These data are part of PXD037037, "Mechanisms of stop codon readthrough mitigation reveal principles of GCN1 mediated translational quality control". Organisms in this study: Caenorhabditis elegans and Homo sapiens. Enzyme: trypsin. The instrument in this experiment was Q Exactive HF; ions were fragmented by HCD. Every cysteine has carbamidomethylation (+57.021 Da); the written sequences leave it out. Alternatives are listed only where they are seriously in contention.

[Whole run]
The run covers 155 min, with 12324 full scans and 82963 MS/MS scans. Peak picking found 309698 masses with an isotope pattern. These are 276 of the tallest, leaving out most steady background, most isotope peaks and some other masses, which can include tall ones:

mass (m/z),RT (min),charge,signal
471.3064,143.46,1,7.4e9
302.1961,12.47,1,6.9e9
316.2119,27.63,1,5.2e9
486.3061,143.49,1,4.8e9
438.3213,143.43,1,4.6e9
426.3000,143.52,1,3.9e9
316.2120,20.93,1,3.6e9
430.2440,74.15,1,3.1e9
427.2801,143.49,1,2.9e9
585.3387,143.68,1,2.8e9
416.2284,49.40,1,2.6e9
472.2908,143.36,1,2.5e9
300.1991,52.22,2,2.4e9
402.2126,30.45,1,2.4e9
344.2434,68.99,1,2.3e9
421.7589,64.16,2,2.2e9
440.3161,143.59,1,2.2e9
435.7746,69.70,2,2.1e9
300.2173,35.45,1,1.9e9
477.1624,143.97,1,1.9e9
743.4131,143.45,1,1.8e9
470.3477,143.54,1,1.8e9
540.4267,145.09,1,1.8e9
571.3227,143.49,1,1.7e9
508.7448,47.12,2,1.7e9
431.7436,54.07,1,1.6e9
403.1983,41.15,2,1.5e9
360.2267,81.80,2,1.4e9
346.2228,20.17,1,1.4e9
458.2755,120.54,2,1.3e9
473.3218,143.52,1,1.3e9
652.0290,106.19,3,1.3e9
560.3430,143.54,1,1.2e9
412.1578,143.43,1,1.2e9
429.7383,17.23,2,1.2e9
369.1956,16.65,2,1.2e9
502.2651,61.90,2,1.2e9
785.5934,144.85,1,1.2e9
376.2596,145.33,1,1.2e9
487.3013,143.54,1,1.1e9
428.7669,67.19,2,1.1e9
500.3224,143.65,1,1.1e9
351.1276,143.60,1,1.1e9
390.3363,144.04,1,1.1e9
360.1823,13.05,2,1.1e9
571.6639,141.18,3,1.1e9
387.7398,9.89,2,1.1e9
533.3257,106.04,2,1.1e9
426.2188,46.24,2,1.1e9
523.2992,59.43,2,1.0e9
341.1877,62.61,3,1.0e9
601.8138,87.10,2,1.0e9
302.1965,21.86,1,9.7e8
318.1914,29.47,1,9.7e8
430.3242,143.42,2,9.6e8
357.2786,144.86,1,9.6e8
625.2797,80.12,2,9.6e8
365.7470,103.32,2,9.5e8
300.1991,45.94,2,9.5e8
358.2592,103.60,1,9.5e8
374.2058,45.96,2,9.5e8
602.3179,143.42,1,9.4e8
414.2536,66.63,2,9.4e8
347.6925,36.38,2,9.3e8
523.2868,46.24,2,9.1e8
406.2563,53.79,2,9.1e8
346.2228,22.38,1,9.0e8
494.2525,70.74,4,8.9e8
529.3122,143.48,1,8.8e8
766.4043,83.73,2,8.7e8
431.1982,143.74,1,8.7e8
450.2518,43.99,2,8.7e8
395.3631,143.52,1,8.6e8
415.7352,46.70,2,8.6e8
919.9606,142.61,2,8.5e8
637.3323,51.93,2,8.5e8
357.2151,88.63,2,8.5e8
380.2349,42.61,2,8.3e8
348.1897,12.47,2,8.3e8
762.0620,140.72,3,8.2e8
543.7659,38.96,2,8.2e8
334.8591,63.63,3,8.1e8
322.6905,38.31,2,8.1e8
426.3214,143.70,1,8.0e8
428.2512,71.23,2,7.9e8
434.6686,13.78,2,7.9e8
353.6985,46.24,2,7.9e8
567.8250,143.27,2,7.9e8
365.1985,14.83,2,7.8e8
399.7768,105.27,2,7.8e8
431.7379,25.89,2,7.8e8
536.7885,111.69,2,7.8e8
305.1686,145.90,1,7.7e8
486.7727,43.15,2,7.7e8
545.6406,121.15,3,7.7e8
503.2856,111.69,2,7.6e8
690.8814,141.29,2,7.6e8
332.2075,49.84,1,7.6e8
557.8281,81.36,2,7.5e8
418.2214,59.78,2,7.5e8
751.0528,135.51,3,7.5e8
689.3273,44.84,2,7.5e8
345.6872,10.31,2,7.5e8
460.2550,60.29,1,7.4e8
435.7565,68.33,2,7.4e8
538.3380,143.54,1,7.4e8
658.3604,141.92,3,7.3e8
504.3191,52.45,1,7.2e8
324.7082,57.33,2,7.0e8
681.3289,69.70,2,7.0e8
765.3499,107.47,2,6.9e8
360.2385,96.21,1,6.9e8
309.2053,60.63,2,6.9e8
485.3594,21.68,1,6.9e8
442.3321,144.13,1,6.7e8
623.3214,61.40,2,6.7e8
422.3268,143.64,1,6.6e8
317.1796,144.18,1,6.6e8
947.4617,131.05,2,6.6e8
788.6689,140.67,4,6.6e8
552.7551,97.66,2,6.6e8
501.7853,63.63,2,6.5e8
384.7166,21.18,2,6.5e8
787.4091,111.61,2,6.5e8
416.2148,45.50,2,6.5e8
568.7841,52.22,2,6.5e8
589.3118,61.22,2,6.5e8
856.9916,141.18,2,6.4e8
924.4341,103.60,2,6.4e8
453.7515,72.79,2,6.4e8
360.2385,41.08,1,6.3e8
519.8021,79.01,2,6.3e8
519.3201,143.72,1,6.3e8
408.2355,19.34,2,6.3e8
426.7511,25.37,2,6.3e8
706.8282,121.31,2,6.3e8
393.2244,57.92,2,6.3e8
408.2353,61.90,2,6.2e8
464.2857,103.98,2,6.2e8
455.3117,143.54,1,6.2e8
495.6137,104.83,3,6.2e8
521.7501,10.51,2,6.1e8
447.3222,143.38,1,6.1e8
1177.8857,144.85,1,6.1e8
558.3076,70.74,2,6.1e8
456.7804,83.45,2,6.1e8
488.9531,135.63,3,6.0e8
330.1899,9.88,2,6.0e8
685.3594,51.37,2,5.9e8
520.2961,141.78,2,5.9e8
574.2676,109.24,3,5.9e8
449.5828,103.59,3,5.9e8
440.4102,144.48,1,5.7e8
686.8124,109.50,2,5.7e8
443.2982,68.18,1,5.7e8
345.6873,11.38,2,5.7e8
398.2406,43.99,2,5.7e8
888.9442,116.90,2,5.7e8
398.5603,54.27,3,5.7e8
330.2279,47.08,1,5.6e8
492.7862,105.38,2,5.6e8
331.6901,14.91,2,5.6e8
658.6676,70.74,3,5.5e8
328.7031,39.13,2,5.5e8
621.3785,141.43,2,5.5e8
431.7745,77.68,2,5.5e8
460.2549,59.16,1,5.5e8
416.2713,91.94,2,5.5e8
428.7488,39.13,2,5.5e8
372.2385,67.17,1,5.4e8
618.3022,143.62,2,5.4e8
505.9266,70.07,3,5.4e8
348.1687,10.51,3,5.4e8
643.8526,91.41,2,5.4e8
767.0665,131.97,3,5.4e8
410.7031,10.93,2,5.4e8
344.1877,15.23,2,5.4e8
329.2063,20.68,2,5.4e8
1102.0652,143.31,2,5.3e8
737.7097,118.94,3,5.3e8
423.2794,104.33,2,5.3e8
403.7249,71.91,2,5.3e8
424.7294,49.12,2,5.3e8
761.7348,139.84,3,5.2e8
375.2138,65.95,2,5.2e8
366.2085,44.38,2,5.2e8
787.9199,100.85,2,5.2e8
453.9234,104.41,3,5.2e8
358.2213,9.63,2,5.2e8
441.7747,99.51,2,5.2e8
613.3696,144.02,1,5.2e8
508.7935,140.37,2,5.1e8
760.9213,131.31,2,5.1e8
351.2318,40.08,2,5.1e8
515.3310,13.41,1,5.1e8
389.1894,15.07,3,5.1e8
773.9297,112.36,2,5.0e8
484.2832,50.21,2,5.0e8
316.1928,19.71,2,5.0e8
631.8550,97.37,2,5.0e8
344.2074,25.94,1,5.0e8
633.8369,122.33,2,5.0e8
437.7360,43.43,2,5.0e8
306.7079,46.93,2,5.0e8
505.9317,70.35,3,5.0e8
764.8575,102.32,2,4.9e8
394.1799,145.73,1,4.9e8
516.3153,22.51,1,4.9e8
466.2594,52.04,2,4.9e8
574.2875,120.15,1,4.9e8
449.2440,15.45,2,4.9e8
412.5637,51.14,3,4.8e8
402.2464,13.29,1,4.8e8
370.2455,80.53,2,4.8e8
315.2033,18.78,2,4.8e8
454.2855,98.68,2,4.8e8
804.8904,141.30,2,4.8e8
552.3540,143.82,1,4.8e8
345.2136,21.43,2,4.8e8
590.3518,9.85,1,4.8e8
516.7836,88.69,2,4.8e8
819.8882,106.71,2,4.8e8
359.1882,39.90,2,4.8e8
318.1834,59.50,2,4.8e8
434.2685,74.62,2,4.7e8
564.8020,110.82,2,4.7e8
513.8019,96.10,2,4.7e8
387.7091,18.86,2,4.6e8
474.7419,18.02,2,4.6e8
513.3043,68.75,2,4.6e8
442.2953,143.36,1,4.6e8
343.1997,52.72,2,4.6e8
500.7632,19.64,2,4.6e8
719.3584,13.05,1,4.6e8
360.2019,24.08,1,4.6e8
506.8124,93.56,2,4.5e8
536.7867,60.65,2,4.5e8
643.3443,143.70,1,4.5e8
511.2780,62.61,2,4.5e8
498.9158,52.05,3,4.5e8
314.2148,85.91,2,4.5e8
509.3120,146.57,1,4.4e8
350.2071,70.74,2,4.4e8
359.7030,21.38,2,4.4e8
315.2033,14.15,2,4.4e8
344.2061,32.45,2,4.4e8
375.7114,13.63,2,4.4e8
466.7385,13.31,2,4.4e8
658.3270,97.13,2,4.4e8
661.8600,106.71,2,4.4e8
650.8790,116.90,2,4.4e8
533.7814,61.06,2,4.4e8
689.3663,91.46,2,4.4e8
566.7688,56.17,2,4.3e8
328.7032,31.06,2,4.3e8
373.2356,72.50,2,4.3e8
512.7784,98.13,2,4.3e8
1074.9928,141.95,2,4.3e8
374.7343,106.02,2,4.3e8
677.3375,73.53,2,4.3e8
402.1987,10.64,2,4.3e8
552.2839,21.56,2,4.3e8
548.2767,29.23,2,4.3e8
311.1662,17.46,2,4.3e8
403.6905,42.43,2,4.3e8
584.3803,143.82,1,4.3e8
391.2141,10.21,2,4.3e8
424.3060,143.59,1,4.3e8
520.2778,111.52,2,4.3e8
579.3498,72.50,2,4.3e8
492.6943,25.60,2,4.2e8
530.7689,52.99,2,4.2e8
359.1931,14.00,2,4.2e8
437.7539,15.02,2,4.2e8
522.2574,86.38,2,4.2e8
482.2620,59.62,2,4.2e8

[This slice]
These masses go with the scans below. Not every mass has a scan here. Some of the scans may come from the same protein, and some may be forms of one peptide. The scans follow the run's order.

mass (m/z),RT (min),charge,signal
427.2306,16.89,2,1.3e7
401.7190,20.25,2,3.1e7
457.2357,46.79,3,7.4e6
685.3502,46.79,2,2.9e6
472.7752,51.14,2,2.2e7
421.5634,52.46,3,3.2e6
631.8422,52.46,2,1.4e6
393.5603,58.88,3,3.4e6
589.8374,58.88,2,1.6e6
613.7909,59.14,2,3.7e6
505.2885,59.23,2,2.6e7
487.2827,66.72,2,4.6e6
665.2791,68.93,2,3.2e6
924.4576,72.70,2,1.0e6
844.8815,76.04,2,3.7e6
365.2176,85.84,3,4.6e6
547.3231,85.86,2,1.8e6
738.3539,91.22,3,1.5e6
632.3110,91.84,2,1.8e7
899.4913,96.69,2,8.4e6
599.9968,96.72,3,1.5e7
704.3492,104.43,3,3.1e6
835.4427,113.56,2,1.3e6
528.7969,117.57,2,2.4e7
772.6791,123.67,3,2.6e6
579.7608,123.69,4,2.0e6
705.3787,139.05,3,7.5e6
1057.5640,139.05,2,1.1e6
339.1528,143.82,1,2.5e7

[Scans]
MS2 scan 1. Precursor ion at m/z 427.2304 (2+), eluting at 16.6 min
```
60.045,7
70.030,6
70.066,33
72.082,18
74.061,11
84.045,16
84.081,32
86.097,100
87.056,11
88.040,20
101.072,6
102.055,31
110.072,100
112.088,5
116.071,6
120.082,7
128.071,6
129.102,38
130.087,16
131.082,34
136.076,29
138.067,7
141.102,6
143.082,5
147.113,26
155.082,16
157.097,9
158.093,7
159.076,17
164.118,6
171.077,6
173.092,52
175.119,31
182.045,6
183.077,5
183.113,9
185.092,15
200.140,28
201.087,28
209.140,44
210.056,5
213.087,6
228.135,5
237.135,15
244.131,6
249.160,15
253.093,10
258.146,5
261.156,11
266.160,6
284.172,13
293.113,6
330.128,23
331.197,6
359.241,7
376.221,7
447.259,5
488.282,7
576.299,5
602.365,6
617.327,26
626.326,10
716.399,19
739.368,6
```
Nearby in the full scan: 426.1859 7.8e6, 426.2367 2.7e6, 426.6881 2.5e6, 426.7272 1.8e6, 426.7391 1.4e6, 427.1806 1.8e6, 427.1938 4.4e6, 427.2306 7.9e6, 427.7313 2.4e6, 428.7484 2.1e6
Best match: HVEEALR
Confidence: 85%
Lower-ranked matches: none in contention
Protein: DNA replication licensing factor mcm-5 (mcm-5, Q21902)
Peak labels: 72.082 = imm(V) | 84.045 = imm(E-H2O) | 86.097 = imm(L/I) | 102.055 = imm(E) | 110.072 = imm(H) | 112.088 = imm(R-NH3) | 158.093 = y1-NH3 | 175.119 = y1 | 209.140 = a2 | 237.135 = b2 | 330.128 = internal EEA | 359.241 = y3 | 488.282 = y4 | 617.327 = y5 | 716.399 = y6

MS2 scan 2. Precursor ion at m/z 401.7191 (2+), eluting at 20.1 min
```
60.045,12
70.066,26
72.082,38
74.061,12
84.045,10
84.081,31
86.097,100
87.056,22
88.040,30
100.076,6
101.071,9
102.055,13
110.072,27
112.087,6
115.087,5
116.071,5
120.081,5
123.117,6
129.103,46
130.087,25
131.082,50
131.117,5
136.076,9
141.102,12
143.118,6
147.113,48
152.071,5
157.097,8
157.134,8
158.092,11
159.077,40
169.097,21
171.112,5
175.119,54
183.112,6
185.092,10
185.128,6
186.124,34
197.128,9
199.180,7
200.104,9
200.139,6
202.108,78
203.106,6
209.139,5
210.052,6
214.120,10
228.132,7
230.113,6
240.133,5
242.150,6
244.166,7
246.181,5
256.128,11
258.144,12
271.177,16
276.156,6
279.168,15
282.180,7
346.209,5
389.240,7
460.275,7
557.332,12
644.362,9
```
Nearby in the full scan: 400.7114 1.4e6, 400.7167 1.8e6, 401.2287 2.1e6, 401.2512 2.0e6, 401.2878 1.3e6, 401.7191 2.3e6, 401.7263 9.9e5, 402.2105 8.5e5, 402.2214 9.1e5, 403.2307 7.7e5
Best match: not identified

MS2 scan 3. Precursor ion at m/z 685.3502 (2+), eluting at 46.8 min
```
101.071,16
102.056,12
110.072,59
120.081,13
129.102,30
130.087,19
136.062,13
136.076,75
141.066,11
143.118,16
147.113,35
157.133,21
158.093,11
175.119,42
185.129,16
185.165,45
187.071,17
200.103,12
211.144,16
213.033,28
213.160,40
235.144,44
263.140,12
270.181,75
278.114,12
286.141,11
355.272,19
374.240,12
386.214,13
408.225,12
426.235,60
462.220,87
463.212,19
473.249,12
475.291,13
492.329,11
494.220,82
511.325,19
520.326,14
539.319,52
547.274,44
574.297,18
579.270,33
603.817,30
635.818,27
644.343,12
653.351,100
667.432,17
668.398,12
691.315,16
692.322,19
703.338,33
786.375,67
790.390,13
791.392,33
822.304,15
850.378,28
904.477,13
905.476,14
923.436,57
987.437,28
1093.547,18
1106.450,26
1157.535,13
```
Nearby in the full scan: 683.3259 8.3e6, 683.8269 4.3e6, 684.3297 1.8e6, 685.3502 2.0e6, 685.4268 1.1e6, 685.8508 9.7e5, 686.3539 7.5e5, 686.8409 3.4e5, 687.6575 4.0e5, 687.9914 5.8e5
Best match: VLGIHM[+15.9949]ETSGPGR
Confidence: 99%
Lower-ranked matches: none in contention
Protein: DNA replication licensing factor mcm-5 (mcm-5, Q21902)
Peak labels: 102.056 = imm(E) | 110.072 = imm(H) | 158.093 = y1-NH3 | 175.119 = y1 | 185.165 = a2 | 213.160 = b2 | 270.181 = b3 | 386.214 = y4 | 462.220 = y9-CH4SO++ | 473.249 = y5 | 492.329 = a5 | 494.220 = y9++ | 520.326 = b5 | 547.274 = y11-CH4SO++ | 574.297 = y6 | 579.270 = y11++ | 603.817 = y12-CH4SO++ | 635.818 = y12++ | 653.351 = prec-CH4SO++ | 703.338 = y7 | 786.375 = y8-CH4SO | 850.378 = y8 | 923.436 = y9-CH4SO | 987.437 = y9 | 1093.547 = y11-CH4SO | 1157.535 = y11

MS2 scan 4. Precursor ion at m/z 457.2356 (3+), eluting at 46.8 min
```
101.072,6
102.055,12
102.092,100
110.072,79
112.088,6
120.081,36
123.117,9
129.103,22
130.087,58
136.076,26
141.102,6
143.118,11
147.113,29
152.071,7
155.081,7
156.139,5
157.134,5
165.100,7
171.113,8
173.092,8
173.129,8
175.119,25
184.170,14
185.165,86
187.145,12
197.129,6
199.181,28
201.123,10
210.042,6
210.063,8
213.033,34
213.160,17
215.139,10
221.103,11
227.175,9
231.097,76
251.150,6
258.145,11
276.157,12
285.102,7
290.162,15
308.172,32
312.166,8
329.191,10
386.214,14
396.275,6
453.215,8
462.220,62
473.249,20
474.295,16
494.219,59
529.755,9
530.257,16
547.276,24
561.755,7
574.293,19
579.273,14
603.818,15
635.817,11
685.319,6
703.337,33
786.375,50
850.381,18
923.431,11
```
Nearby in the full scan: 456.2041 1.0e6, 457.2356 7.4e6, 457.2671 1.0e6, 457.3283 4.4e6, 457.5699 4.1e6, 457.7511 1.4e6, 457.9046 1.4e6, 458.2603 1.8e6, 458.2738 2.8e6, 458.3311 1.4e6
The same neutral mass as scan 3, in a different charge state and at about the same time. The peaks in common include that scan's y4, y5, y6, y7, y8, y9++, y11++ and y12++.
Best match: VLGIHM[+15.9949]ETSGPGR
Confidence: 99%
Lower-ranked matches: none in contention
Protein: DNA replication licensing factor mcm-5 (mcm-5, Q21902)
Peak labels: 102.055 = imm(E) | 110.072 = imm(H) | 112.088 = imm(R-NH3) | 165.100 = y3++ | 175.119 = y1 | 185.165 = a2 | 213.160 = b2 | 308.172 = internal GIH | 312.166 = y3-NH3 | 329.191 = y3 | 386.214 = y4 | 462.220 = y9-CH4SO++ | 473.249 = y5 | 494.219 = y9++ | 547.276 = y11-CH4SO++ | 574.293 = y6 | 579.273 = y11++ | 603.818 = y12-CH4SO++ | 635.817 = y12++ | 685.319 = y7-H2O | 703.337 = y7 | 786.375 = y8-CH4SO | 850.381 = y8 | 923.431 = y9-CH4SO

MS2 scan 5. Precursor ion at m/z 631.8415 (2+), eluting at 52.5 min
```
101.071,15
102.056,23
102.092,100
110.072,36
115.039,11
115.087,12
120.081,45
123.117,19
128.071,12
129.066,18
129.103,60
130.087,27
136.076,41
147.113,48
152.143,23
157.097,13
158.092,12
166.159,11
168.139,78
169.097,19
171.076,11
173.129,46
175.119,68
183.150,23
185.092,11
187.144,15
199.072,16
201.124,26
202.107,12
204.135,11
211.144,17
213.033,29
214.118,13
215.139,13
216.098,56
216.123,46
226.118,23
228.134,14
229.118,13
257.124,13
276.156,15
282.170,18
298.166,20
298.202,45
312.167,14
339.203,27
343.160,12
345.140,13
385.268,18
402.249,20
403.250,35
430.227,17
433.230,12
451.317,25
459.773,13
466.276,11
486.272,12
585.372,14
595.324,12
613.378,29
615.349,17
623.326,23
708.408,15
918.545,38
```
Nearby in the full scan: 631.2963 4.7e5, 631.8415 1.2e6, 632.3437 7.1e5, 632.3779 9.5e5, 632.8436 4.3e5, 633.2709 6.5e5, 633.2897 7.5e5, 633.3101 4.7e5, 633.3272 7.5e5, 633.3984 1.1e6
Best match: TNEPILEYRK
Confidence: 99%
Lower-ranked matches: none in contention
Protein: Multifunctional fusion protein (alh-6, G5EC31)
Peak labels: 102.056 = imm(E) | 129.103 = y1-H2O | 130.087 = y1-NH3 | 136.076 = imm(Y) | 147.113 = y1 | 199.072 = b2-NH3 | 216.098 = b2 | 345.140 = b3 | 402.249 = y6-H2O++ | 459.773 = y7++ | 466.276 = y3 | 595.324 = y4 | 623.326 = prec-NH3++ | 708.408 = y5 | 918.545 = y7

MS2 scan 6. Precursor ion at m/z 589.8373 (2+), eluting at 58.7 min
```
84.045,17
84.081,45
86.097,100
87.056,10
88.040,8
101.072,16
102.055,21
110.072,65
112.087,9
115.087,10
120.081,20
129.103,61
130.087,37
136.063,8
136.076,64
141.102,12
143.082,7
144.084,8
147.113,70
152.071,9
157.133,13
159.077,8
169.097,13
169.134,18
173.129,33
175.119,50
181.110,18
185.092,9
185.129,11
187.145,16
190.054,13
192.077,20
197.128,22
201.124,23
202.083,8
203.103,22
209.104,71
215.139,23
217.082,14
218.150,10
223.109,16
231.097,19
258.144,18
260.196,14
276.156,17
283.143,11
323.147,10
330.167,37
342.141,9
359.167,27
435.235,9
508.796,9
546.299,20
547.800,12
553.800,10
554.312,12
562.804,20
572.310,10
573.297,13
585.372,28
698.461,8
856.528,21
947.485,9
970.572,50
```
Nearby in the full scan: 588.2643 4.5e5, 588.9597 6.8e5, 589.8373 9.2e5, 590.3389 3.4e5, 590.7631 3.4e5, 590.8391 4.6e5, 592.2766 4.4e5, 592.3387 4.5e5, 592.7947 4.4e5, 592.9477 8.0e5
Best match: AHNSAIPITVR
Confidence: 99%
Lower-ranked matches: none in contention
Protein: DNA replication licensing factor mcm-5 (mcm-5, Q21902)
Peak labels: 86.097 = imm(L/I) | 87.056 = imm(N) | 110.072 = imm(H) | 112.087 = imm(R-NH3) | 175.119 = y1 | 181.110 = a2 | 209.104 = b2 | 323.147 = b3 | 585.372 = y5 | 698.461 = y6 | 856.528 = y8 | 970.572 = y9

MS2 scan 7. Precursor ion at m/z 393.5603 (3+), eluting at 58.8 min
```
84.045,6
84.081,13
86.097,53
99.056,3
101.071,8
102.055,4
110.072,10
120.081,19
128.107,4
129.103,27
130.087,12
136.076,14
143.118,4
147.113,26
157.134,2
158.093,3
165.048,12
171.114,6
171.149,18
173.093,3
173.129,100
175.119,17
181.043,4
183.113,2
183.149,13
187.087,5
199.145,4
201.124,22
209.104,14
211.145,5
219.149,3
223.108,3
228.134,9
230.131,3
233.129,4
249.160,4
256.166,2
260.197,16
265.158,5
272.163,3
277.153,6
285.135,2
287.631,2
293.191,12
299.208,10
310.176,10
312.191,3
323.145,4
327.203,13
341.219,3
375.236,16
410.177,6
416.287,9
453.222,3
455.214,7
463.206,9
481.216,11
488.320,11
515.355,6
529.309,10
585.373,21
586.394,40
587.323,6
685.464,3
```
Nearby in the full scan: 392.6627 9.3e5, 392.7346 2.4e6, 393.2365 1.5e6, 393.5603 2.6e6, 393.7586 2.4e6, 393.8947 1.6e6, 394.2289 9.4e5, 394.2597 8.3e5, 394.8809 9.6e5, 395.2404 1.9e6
The same neutral mass as scan 6, at another charge and at about the same time. Recurring here: scan 6's b2, b3, y1 and y5.
Best match: AHNSAIPITVR
Confidence: 99%
Lower-ranked matches: none in contention
Protein: DNA replication licensing factor mcm-5 (mcm-5, Q21902)
Peak labels: 86.097 = imm(L/I) | 110.072 = imm(H) | 158.093 = y1-NH3 | 175.119 = y1 | 209.104 = b2 | 272.163 = internal SAI | 293.191 = y5++ | 312.191 = internal PIT | 323.145 = b3 | 341.219 = y6-NH3++ | 375.236 = y3 | 410.177 = b4 | 453.222 = a5 | 463.206 = b5-H2O | 481.216 = b5 | 488.320 = y4 | 585.373 = y5

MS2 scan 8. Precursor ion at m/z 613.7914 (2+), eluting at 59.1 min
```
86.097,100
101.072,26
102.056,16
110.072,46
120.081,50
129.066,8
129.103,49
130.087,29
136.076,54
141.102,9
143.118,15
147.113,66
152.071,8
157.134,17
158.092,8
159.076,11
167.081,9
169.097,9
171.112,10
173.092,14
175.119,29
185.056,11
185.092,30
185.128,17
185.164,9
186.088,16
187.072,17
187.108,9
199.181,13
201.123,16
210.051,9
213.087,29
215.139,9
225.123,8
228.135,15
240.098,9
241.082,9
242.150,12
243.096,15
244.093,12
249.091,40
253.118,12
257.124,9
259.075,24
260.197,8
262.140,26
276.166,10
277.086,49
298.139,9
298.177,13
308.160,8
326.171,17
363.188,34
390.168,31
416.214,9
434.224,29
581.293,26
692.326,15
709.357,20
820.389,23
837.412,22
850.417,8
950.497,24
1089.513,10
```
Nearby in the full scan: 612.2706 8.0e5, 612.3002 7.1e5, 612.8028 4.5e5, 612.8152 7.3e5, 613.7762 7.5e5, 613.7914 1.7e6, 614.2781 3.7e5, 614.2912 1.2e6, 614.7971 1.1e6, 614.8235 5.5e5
Best match: M[+15.9949]ELQQFATDK
Confidence: 99%
Lower-ranked matches: none in contention
Protein: DNA replication licensing factor mcm-5 (mcm-5, Q21902)
Peak labels: 86.097 = imm(L/I) | 101.072 = imm(Q) | 102.056 = imm(E) | 120.081 = imm(F) | 129.103 = y1-H2O | 130.087 = y1-NH3 | 147.113 = y1 | 173.092 = internal AT | 213.087 = b2-CH4SO | 242.150 = internal LQ | 249.091 = a2 | 257.124 = internal QQ | 259.075 = b2-H2O | 262.140 = y2 | 277.086 = b2 | 326.171 = b3-CH4SO | 363.188 = y3 | 390.168 = b3 | 416.214 = y4-H2O | 434.224 = y4 | 581.293 = y5 | 692.326 = y6-NH3 | 709.357 = y6 | 820.389 = y7-NH3 | 837.412 = y7 | 950.497 = y8

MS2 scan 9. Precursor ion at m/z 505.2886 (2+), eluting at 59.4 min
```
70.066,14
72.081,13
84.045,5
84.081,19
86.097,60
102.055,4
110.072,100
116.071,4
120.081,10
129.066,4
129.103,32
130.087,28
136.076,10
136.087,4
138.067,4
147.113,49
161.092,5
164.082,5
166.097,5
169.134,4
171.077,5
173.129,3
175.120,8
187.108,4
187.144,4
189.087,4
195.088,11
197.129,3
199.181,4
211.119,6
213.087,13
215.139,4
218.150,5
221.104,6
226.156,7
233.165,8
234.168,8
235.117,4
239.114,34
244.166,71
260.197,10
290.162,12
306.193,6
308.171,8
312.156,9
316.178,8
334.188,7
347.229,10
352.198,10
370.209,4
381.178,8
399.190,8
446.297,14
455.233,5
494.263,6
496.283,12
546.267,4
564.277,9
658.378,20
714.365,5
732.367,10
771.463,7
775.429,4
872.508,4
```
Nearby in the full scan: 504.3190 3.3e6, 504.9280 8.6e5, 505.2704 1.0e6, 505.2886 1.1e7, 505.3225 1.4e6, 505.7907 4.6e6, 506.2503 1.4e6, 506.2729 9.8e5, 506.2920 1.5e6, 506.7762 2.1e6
Best match: HTIPDVSIK
Confidence: 99%
Lower-ranked matches: none in contention
Protein: DNA replication licensing factor mcm-5 (mcm-5, Q21902)
Peak labels: 70.066 = imm(P) | 72.081 = imm(V) | 84.081 = imm(K-NH3) | 86.097 = imm(L/I) | 110.072 = imm(H) | 129.103 = y1-H2O | 130.087 = y1-NH3 | 147.113 = y1 | 187.108 = internal VS | 211.119 = a2 | 213.087 = internal PD | 215.139 = y4-NH3++ | 221.104 = b2-H2O | 239.114 = b2 | 260.197 = y2 | 312.156 = internal PDV | 334.188 = b3-H2O | 347.229 = y3 | 352.198 = b3 | 399.190 = internal PDVS | 446.297 = y4 | 496.283 = prec-H2O++ | 546.267 = b5-H2O | 564.277 = b5 | 658.378 = y6 | 732.367 = b7-H2O | 771.463 = y7 | 872.508 = y8

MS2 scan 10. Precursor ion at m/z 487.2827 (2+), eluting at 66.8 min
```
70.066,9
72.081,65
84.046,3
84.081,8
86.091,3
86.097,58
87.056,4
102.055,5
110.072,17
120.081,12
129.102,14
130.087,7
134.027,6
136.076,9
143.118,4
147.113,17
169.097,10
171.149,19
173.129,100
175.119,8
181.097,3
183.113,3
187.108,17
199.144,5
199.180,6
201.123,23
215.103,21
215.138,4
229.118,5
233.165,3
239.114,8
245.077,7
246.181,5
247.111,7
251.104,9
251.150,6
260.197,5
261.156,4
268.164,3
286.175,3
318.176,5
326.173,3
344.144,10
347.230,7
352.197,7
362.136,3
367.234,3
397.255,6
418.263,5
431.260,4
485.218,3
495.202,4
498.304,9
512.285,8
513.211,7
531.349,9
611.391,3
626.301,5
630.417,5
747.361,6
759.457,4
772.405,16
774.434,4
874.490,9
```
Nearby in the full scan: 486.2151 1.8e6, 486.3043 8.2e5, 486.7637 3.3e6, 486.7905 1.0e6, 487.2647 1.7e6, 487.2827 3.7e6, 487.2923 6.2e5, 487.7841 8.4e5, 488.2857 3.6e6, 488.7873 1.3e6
Best match: VDEVLATVK
Confidence: 99%
Lower-ranked matches: none in contention
Protein: Multifunctional fusion protein (alh-6, G5EC31)
Peak labels: 72.081 = imm(V) | 84.046 = imm(E-H2O) | 84.081 = imm(K-NH3) | 86.097 = imm(L/I) | 102.055 = imm(E) | 129.102 = y1-H2O | 130.087 = y1-NH3 | 147.113 = y1 | 187.108 = a2 | 201.123 = y4-NH3++ | 215.103 = b2 | 246.181 = y2 | 268.164 = internal LAT-H2O | 286.175 = internal LAT | 344.144 = b3 | 347.230 = y3 | 418.263 = y4 | 531.349 = y5 | 630.417 = y6 | 759.457 = y7 | 874.490 = y8

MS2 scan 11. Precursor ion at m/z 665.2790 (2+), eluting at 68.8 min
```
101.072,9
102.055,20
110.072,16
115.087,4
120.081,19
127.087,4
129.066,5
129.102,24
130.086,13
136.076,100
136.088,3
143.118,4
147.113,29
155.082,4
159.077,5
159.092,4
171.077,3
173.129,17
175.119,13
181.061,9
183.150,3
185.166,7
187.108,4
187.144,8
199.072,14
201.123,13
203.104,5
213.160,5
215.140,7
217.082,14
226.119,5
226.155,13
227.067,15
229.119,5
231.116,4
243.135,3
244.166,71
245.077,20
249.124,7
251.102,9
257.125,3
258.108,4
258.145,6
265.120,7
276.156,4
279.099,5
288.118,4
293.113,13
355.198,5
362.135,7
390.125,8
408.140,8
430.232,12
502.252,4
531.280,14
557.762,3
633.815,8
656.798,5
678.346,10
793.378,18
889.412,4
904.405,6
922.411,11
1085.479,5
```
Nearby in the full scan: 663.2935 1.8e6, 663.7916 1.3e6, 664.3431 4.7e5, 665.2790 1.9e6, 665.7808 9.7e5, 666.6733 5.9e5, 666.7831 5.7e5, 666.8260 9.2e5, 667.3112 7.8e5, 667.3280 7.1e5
Best match: EDYEDFTGEPK
Confidence: 99%
Lower-ranked matches: none in contention
Protein: Uncharacterized protein (CELE_F40A3.6, O16266)
Peak labels: 102.055 = a1 | 120.081 = imm(F) | 129.102 = y1-H2O | 130.086 = y1-NH3 | 136.076 = imm(Y) | 147.113 = y1 | 159.077 = internal TG | 217.082 = a2 | 226.155 = y2-H2O | 227.067 = b2-H2O | 244.166 = y2 | 245.077 = b2 | 249.124 = internal FT | 251.102 = internal DY-CO | 265.120 = internal YE-CO | 279.099 = internal DY | 288.118 = internal TGE | 293.113 = internal YE | 355.198 = y3-H2O | 408.140 = b3 | 430.232 = y4 | 531.280 = y5 | 678.346 = y6 | 793.378 = y7 | 904.405 = y8-H2O | 922.411 = y8 | 1085.479 = y9

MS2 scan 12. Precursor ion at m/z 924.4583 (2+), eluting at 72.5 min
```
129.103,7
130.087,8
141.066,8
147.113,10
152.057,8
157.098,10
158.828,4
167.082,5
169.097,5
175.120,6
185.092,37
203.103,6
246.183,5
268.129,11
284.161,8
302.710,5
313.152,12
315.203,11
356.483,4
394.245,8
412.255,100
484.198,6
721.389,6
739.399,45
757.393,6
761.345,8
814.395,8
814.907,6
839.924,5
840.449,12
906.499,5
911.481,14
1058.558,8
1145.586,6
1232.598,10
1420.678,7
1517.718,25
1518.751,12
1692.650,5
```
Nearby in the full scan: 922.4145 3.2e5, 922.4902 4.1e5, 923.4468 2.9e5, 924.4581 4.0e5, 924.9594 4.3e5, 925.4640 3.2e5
Best match: TTQPSTSSFATPTEPPAK
Confidence: 99%
Lower-ranked matches: none in contention
Protein: Histone-lysine N-methyltransferase set-26 (set-26, Q9U263) (or a close relative)
Peak labels: 129.103 = y1-H2O | 130.087 = y1-NH3 | 147.113 = y1 | 169.097 = internal PA | 185.092 = b2-H2O | 203.103 = b2 | 313.152 = b3-H2O | 315.203 = y3 | 394.245 = y4-H2O | 412.255 = y4 | 721.389 = y7-H2O | 739.399 = y7 | 814.395 = y16-H2O++ | 814.907 = y16-NH3++ | 840.449 = y8 | 911.481 = y9 | 1058.558 = y10 | 1145.586 = y11 | 1232.598 = y12 | 1420.678 = y14 | 1517.718 = y15

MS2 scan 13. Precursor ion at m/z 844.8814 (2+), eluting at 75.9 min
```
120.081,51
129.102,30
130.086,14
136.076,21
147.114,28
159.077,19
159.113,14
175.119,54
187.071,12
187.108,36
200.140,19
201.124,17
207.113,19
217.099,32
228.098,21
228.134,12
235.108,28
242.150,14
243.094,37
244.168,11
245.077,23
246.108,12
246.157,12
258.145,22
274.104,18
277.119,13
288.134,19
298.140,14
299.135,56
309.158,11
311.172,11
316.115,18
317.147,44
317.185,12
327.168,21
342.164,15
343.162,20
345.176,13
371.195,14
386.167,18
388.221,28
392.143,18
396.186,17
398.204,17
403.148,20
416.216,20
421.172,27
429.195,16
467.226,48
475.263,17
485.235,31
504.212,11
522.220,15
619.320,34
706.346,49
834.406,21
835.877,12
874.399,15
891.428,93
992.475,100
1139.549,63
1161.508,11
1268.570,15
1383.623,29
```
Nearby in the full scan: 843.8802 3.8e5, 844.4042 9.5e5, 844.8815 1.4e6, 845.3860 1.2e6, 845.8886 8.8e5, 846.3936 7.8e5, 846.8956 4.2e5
Best match: FSADEFTGQSGSSAAAR
Confidence: 99%
Lower-ranked matches: none in contention
Protein: Histone-lysine N-methyltransferase set-26 (set-26, Q9U263) (or a close relative)
Peak labels: 120.081 = imm(F) | 159.077 = internal SA | 175.119 = y1 | 187.071 = internal AD | 207.113 = a2 | 217.099 = b2-H2O | 228.098 = internal SSA-H2O | 235.108 = b2 | 245.077 = internal DE | 246.108 = internal SSA | 246.157 = y2 | 274.104 = internal SAD | 277.119 = internal EF | 288.134 = b3-H2O | 316.115 = internal ADE | 317.147 = internal SSAA | 392.143 = internal DEF | 403.148 = internal SADE | 421.172 = b4 | 475.263 = y5 | 619.320 = y7 | 706.346 = y8 | 834.406 = y9 | 835.877 = prec-H2O++ | 874.399 = y10-NH3 | 891.428 = y10 | 992.475 = y11 | 1139.549 = y12 | 1383.623 = y14

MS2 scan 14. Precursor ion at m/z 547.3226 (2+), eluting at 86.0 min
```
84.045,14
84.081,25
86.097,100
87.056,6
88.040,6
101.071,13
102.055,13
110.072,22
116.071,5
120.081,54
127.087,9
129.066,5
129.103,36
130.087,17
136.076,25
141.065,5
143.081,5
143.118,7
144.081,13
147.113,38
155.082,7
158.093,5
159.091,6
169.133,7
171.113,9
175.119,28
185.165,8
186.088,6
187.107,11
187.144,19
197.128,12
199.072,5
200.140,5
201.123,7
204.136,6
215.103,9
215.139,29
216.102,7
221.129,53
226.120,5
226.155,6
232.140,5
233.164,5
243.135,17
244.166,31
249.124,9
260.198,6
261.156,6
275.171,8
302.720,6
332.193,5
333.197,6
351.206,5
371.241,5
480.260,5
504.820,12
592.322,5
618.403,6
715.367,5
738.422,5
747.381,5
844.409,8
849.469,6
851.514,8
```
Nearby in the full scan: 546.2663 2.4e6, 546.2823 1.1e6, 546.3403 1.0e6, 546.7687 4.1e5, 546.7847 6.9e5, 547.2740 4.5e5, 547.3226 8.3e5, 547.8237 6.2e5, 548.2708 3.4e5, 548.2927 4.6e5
Best match: LEINLNHLK
Confidence: 95%
Lower-ranked matches: none in contention
Protein: DNA replication licensing factor mcm-5 (mcm-5, Q21902)
Peak labels: 84.045 = imm(E-H2O) | 84.081 = imm(K-NH3) | 86.097 = imm(L/I) | 87.056 = imm(N) | 102.055 = imm(E) | 110.072 = imm(H) | 129.103 = y1-H2O | 130.087 = y1-NH3 | 147.113 = y1 | 215.139 = a2 | 243.135 = b2 | 260.198 = y2 | 738.422 = y6 | 851.514 = y7

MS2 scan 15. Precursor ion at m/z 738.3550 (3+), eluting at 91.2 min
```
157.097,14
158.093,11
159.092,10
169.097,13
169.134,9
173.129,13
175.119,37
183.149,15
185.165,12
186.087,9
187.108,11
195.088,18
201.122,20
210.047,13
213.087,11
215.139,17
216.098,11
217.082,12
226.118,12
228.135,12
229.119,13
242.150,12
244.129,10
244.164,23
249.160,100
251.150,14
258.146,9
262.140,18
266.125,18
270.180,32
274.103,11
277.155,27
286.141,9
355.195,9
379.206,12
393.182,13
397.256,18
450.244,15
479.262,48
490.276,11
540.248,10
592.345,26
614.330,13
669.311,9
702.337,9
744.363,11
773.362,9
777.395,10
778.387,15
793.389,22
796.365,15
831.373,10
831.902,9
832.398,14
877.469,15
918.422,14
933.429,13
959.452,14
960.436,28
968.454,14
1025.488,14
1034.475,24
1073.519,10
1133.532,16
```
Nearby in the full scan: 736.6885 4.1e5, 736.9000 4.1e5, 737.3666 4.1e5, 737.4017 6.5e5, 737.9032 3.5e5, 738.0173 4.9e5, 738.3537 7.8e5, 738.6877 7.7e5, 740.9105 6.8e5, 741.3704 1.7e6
Best match: YLTGDTNSNLVTHQQFMDK picked at isotope +1
Confidence: 98%
Lower-ranked matches: none in contention
Protein: TLDc domain-containing protein (CELE_Y39A3CL.4, A0A8S4QCF9)
Peak labels: 244.129 = y2-H2O | 249.160 = a2 | 262.140 = y2 | 274.103 = internal TGD | 277.155 = b2 | 393.182 = y3 | 540.248 = y4 | 796.365 = y6 | 831.902 = y14++ | 832.398 = y14++ iso1 | 933.429 = y7 | 959.452 = y17-H2O++ | 968.454 = y17++ | 1034.475 = y8 | 1133.532 = y9

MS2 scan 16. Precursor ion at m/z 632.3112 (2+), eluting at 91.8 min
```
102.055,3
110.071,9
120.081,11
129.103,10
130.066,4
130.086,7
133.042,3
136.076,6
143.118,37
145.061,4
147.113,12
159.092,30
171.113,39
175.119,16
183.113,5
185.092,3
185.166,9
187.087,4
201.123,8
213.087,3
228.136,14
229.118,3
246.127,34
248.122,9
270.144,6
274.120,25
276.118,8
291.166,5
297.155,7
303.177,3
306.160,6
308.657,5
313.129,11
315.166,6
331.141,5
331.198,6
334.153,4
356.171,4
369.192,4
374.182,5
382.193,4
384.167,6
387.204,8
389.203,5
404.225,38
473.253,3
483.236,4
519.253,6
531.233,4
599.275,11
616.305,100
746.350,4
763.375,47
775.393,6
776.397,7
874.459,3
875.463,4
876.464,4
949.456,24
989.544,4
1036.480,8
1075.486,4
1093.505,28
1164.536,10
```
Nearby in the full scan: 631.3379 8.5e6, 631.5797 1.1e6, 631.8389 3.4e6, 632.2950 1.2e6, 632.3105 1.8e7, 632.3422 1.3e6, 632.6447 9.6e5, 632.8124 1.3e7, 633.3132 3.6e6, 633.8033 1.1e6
Best match: VAGSWFPDTQR
Confidence: 99%
Lower-ranked matches: none in contention
Protein: Uncharacterized protein B0416.5 (B0416.5, Q11073)
Peak labels: 120.081 = imm(F) | 143.118 = a2 | 145.061 = internal GS | 159.092 = imm(W) | 171.113 = b2 | 175.119 = y1 | 185.092 = internal PD-CO | 213.087 = internal PD | 228.136 = b3 | 274.120 = internal SW | 297.155 = b4-H2O | 303.177 = y2 | 306.160 = internal WF-CO | 308.657 = y5++ | 313.129 = internal GSW-H2O | 315.166 = b4 | 331.141 = internal GSW | 334.153 = internal WF | 382.193 = y6++ | 387.204 = y3-NH3 | 404.225 = y3 | 483.236 = b5-H2O | 519.253 = y4 | 599.275 = y5-NH3 | 616.305 = y5 | 746.350 = y6-NH3 | 763.375 = y6 | 949.456 = y7 | 1036.480 = y8 | 1075.486 = y9-H2O | 1093.505 = y9 | 1164.536 = y10

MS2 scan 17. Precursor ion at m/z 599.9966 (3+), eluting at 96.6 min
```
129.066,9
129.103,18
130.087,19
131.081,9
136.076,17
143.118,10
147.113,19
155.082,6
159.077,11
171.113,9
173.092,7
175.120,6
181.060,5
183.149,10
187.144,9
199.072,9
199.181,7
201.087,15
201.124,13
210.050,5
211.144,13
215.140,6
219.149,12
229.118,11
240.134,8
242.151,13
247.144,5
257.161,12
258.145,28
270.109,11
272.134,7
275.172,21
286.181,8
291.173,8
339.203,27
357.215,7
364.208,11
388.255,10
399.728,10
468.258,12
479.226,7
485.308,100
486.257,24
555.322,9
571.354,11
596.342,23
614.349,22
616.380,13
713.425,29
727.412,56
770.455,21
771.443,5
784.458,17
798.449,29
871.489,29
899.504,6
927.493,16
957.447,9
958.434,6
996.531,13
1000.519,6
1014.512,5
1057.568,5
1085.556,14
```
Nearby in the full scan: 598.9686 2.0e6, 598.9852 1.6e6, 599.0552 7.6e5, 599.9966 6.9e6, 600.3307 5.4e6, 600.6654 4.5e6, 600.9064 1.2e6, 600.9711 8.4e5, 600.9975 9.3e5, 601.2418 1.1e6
Best match: DRITLQAESAVEPLQK
Confidence: 99%
Lower-ranked matches: none in contention
Protein: Uncharacterized protein B0416.5 (B0416.5, Q11073)
Peak labels: 129.103 = y1-H2O | 130.087 = y1-NH3 | 131.081 = internal SA-CO | 143.118 = internal AV-CO | 147.113 = y1 | 159.077 = internal SA | 171.113 = internal AV | 173.092 = internal AE-CO | 183.149 = internal PL-CO | 187.144 = internal IT-CO | 201.087 = internal AE | 201.124 = internal VE-CO | 211.144 = internal PL | 215.140 = internal IT | 229.118 = internal VE | 242.151 = internal LQ | 257.161 = y2-H2O | 258.145 = y2-NH3 | 272.134 = b2 | 275.172 = y2 | 291.173 = b5-H2O++ | 339.203 = internal PLQ | 357.215 = y6++ | 364.208 = b6++ | 388.255 = y3 | 399.728 = b7++ | 468.258 = b4-H2O | 485.308 = y4 | 596.342 = y5-H2O | 614.349 = y5 | 713.425 = y6 | 727.412 = b6 | 770.455 = a7 | 784.458 = y7 | 798.449 = b7 | 871.489 = y8 | 927.493 = b8 | 1000.519 = y9 | 1014.512 = b9 | 1057.568 = a10 | 1085.556 = b10

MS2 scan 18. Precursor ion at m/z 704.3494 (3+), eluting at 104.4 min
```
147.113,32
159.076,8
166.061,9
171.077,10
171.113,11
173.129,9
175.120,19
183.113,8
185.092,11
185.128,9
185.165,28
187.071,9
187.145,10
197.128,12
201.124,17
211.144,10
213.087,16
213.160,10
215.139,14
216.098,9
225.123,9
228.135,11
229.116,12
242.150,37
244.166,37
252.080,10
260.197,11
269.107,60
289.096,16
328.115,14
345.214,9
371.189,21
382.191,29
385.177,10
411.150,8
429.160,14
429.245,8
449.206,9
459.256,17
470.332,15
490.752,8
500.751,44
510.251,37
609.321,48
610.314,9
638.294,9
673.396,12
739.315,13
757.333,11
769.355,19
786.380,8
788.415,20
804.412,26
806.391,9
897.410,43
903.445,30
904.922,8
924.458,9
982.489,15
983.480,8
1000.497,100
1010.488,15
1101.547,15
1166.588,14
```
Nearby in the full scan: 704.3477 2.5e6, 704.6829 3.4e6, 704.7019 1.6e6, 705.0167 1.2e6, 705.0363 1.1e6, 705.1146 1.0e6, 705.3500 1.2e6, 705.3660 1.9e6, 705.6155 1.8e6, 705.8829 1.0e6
Best match: MHIQVCQLTPDDTINTPK
Confidence: 99%
Lower-ranked matches: none in contention
Protein: Uncharacterized protein B0416.5 (B0416.5, Q11073)
Peak labels: 147.113 = y1 | 185.092 = internal PD-CO | 187.145 = internal LT-CO | 197.128 = internal LT-H2O | 213.087 = internal PD | 215.139 = internal LT | 216.098 = internal NT | 228.135 = internal QV | 242.150 = internal IQ | 244.166 = y2 | 269.107 = b2 | 289.096 = internal CQ | 328.115 = internal PDD | 345.214 = y3 | 382.191 = b3 | 385.177 = b6++ | 429.160 = internal TPDD | 449.206 = b7++ | 459.256 = y4 | 500.751 = y9++ | 510.251 = b4 | 609.321 = b5 | 673.396 = y6 | 769.355 = b6 | 788.415 = y7 | 897.410 = b7 | 903.445 = y8 | 982.489 = y9-H2O | 983.480 = y9-NH3 | 1000.497 = y9 | 1010.488 = b8 | 1101.547 = y10

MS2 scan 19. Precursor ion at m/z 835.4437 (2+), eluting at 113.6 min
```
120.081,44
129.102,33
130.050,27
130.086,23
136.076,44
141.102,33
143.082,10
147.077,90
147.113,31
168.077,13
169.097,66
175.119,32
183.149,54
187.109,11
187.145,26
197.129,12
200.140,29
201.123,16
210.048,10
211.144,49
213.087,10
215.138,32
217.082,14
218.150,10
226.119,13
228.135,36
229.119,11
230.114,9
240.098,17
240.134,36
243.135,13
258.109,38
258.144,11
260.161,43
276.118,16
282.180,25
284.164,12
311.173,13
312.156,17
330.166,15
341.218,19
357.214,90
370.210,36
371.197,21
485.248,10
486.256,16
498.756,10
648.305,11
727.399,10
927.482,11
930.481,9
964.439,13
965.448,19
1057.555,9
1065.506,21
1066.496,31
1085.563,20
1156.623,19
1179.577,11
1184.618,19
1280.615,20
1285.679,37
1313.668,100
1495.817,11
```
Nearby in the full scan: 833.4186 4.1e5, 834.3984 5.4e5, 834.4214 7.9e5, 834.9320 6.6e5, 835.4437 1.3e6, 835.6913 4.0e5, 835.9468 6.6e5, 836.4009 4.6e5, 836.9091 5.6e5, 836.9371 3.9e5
Compared with scan 17, this peptide measures about 128.10 Da lighter. The peaks in common include scan 17's b6, b8 and b10. Shifted by that mass: that scan's y2 to 147.077 (y1 here), y3 to 260.161 (y2 here), y4 to 357.214 (y3 here), y5 to 486.256 (y4 here).
Best match: DRITLQAESAVEPLQ
Confidence: 98%
Lower-ranked matches: none in contention
Protein: Uncharacterized protein B0416.5 (B0416.5, Q11073)
Peak labels: 130.050 = y1-NH3 | 147.077 = y1 | 240.134 = internal SAV-H2O | 243.135 = y2-NH3 | 258.144 = internal SAV | 260.161 = y2 | 357.214 = y3 | 486.256 = y4 | 498.756 = b9-H2O++ | 727.399 = b6 | 927.482 = b8 | 1085.563 = b10 | 1184.618 = b11 | 1285.679 = y12 | 1313.668 = b12

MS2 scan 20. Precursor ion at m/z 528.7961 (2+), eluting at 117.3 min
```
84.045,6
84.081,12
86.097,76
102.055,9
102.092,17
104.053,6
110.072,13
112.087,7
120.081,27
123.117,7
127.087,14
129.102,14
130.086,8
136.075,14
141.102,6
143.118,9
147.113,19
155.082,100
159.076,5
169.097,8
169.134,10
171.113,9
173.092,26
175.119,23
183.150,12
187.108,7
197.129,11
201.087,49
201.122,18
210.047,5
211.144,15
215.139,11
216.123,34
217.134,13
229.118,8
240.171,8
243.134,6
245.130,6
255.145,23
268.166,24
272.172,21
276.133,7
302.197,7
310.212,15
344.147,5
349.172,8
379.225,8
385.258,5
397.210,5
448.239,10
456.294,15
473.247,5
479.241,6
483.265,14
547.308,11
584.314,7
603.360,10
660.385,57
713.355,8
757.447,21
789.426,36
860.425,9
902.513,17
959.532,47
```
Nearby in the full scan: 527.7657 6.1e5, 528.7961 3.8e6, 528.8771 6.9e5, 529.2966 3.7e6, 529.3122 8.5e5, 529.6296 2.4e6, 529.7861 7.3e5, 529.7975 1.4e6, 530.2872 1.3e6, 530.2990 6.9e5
Best match: PGLEGFALPR
Confidence: 99%
Lower-ranked matches: none in contention
Protein: DNA replication licensing factor mcm-5 (mcm-5, Q21902)
Peak labels: 84.045 = imm(E-H2O) | 86.097 = imm(L/I) | 102.055 = imm(E) | 112.087 = imm(R-NH3) | 120.081 = imm(F) | 127.087 = a2 | 143.118 = internal GL-CO | 155.082 = b2 | 171.113 = internal GL | 175.119 = y1 | 183.150 = internal LP-CO | 211.144 = internal LP | 215.139 = internal LE-CO | 240.171 = a3 | 243.134 = internal LE | 255.145 = y2-NH3 | 268.166 = b3 | 272.172 = y2 | 276.133 = internal GFA | 385.258 = y3 | 397.210 = b4 | 456.294 = y4 | 603.360 = y5 | 660.385 = y6 | 789.426 = y7 | 902.513 = y8 | 959.532 = y9

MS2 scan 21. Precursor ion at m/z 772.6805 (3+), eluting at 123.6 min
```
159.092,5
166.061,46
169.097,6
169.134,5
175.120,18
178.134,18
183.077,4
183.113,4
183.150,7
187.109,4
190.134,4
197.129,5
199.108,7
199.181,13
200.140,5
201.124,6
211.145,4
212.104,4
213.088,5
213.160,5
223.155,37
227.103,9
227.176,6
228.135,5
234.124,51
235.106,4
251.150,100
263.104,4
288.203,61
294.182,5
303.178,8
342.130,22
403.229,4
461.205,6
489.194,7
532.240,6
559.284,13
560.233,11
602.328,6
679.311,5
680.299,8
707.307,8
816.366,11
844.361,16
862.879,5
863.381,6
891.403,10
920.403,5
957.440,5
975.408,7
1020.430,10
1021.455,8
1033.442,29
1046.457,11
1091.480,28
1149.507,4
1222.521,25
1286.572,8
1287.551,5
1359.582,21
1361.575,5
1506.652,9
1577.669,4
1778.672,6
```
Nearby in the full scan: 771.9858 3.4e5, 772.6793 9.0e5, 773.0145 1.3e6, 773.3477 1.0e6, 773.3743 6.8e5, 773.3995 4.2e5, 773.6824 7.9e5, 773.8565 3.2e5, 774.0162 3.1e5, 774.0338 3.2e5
Best match: LHPEDFAFHMAECEQADLR
Confidence: 99%
Lower-ranked matches: none in contention
Protein: Putative aminopeptidase W07G4.4 (lap-2, Q27245)
Peak labels: 175.120 = y1 | 199.108 = internal PE-CO | 223.155 = a2 | 227.103 = internal PE | 235.106 = internal DF-CO | 251.150 = b2 | 263.104 = internal DF | 288.203 = y2 | 342.130 = internal PED | 403.229 = y3 | 560.233 = internal PEDFA | 602.328 = y5 | 680.299 = y11++ | 707.307 = internal PEDFAF | 862.879 = y14++ | 863.381 = y14++ iso1 | 891.403 = y7 | 920.403 = y15++ | 957.440 = b8 | 1020.430 = y8 | 1033.442 = y17++ | 1091.480 = y9 | 1222.521 = y10 | 1359.582 = y11 | 1506.652 = y12 | 1577.669 = y13

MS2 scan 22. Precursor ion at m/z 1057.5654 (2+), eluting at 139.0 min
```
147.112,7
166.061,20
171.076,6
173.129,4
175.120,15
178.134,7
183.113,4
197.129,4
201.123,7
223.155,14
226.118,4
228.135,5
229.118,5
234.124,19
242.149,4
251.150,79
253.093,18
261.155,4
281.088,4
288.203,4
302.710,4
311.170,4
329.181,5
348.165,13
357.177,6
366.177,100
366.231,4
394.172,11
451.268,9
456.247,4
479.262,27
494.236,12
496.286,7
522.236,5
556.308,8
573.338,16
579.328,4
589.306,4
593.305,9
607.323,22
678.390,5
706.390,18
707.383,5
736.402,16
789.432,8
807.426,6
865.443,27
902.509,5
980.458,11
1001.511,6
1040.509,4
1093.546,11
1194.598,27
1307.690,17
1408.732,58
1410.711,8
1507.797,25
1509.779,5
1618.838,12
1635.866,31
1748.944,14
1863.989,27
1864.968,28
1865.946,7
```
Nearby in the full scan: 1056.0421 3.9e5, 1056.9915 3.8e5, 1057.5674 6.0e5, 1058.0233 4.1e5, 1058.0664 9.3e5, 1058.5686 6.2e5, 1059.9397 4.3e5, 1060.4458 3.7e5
Best match: LHDIQVTLTLDEYPTSLR
Confidence: 99%
Lower-ranked matches: none in contention
Protein: DNA replication licensing factor mcm-5 (mcm-5, Q21902)
Peak labels: 173.129 = internal VT-CO | 175.120 = y1 | 183.113 = internal VT-H2O | 201.123 = internal VT | 223.155 = a2 | 228.135 = internal QV | 229.118 = internal DI | 242.149 = internal IQ | 251.150 = b2 | 253.093 = internal HD | 288.203 = y2 | 311.170 = internal QVT-H2O | 329.181 = internal QVT | 348.165 = b3-H2O | 357.177 = internal DIQ | 366.177 = b3 | 451.268 = a4 | 456.247 = internal DIQV | 479.262 = b4 | 494.236 = internal HDIQ | 556.308 = y5-NH3 | 573.338 = y5 | 579.328 = a5 | 589.306 = b5-H2O | 607.323 = b5 | 678.390 = a6 | 706.390 = b6 | 736.402 = y6 | 789.432 = b7-H2O | 807.426 = b7 | 865.443 = y7 | 902.509 = b8-H2O | 980.458 = y8 | 1093.546 = y9 | 1194.598 = y10 | 1307.690 = y11 | 1408.732 = y12 | 1507.797 = y13 | 1618.838 = y14-NH3 | 1635.866 = y14 | 1748.944 = y15 | 1863.989 = y16

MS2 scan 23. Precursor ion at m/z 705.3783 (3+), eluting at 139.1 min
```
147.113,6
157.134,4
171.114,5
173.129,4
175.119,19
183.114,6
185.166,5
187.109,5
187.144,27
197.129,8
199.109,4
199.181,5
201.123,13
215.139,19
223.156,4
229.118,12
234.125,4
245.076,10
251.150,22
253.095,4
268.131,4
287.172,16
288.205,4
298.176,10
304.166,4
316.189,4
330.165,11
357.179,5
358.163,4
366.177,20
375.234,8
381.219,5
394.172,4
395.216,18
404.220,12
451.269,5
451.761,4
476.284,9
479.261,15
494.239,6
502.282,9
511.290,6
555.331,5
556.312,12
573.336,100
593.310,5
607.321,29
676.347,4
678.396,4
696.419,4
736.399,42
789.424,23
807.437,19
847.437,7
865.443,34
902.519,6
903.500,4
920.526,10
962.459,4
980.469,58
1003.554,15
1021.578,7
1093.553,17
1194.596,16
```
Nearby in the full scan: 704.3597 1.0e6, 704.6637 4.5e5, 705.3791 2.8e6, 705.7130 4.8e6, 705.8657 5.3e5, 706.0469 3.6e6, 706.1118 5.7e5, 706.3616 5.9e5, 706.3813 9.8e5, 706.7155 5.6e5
The same neutral mass as scan 22, in a different charge state and at about the same time. Recurring here: that scan's y1, y2, y5, y6, y7, y8, y9 and y10.
Best match: LHDIQVTLTLDEYPTSLR
Confidence: 99%
Lower-ranked matches: none in contention
Protein: DNA replication licensing factor mcm-5 (mcm-5, Q21902)
Peak labels: 171.114 = internal PT-CO | 173.129 = internal VT-CO | 175.119 = y1 | 183.114 = internal VT-H2O | 187.144 = internal TL-CO | 197.129 = internal TL-H2O | 199.109 = internal PT | 201.123 = internal VT | 215.139 = internal TL | 223.156 = a2 | 229.118 = internal DI | 245.076 = internal DE | 251.150 = b2 | 253.095 = internal HD | 287.172 = y5++ | 288.205 = y2 | 298.176 = internal TLT-H2O | 304.166 = b5++ | 316.189 = internal TLT | 330.165 = internal TLD | 357.179 = internal DIQ | 358.163 = internal LDE | 366.177 = b3 | 375.234 = y3 | 395.216 = b7-H2O++ | 404.220 = b7++ | 451.269 = a4 | 451.761 = b8-H2O++ | 476.284 = y4 | 479.261 = b4 | 494.239 = internal HDIQ | 502.282 = b9-H2O++ | 511.290 = b9++ | 555.331 = y5-H2O | 556.312 = y5-NH3 | 573.336 = y5 | 607.321 = b5 | 736.399 = y6 | 789.424 = b7-H2O | 807.437 = b7 | 847.437 = y7-H2O | 865.443 = y7 | 903.500 = b8-NH3 | 920.526 = b8 | 962.459 = y8-H2O | 980.469 = y8 | 1003.554 = b9-H2O | 1021.578 = b9 | 1093.553 = y9 | 1194.596 = y10

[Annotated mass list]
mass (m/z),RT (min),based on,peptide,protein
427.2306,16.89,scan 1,HVEEALR,mcm-5
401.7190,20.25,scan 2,unlabelled,-
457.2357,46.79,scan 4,VLGIHM[+15.9949]ETSGPGR,mcm-5
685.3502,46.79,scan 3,VLGIHM[+15.9949]ETSGPGR,mcm-5
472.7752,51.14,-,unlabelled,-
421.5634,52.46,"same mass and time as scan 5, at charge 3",TNEPILEYRK,alh-6
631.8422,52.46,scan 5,TNEPILEYRK,alh-6
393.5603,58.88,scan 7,AHNSAIPITVR,mcm-5
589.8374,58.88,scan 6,AHNSAIPITVR,mcm-5
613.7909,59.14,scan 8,M[+15.9949]ELQQFATDK,mcm-5
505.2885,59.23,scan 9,HTIPDVSIK,mcm-5
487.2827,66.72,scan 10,VDEVLATVK,alh-6
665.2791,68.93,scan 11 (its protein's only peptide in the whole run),EDYEDFTGEPK,Uncharacterized protein (O16266) (rests on one peptide)
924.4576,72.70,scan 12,TTQPSTSSFATPTEPPAK,set-26 (or a close relative)
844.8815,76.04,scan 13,FSADEFTGQSGSSAAAR,set-26 (or a close relative)
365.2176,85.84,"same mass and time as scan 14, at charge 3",LEINLNHLK,mcm-5
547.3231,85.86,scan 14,LEINLNHLK,mcm-5
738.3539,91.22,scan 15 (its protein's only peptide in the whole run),YLTGDTNSNLVTHQQFMDK picked at isotope +1,TLDc domain-containing protein (A0A8S4QCF9) (rests on one peptide)
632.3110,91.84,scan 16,VAGSWFPDTQR,B0416.5
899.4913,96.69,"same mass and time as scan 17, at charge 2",DRITLQAESAVEPLQK,B0416.5
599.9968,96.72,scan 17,DRITLQAESAVEPLQK,B0416.5
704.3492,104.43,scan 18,MHIQVCQLTPDDTINTPK,B0416.5
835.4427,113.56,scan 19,DRITLQAESAVEPLQ,B0416.5
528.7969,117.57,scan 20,PGLEGFALPR,mcm-5
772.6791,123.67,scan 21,LHPEDFAFHMAECEQADLR,lap-2
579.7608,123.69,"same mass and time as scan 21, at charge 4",LHPEDFAFHMAECEQADLR,lap-2
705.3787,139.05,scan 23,LHDIQVTLTLDEYPTSLR,mcm-5
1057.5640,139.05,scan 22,LHDIQVTLTLDEYPTSLR,mcm-5
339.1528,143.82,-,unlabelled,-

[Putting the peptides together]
- Scans 1, 3, 4, 6, 7, 8, 9, 14, 20, 22 and 23: 8 peptides of DNA replication licensing factor mcm-5 (mcm-5, Q21902). These scans cover residues 70-78, 121-138, 177-195, 295-307, 625-635 and 650-666 of its 759 residues.
- Scans 5 and 10: 2 peptides of Multifunctional fusion protein (alh-6, G5EC31). These scans cover residues 33-42 and 463-471 of its 563 residues.
- Scans 12 and 13: 2 peptides of Histone-lysine N-methyltransferase set-26 (set-26, Q9U263). These scans cover residues 645-661 and 1258-1275 of its 1645 residues. Each could also come from a close relative.
- Scans 16, 17, 18 and 19: 4 peptides of Uncharacterized protein B0416.5 (B0416.5, Q11073). These scans cover residues 165-175, 421-438 and 491-506 of its 507 residues.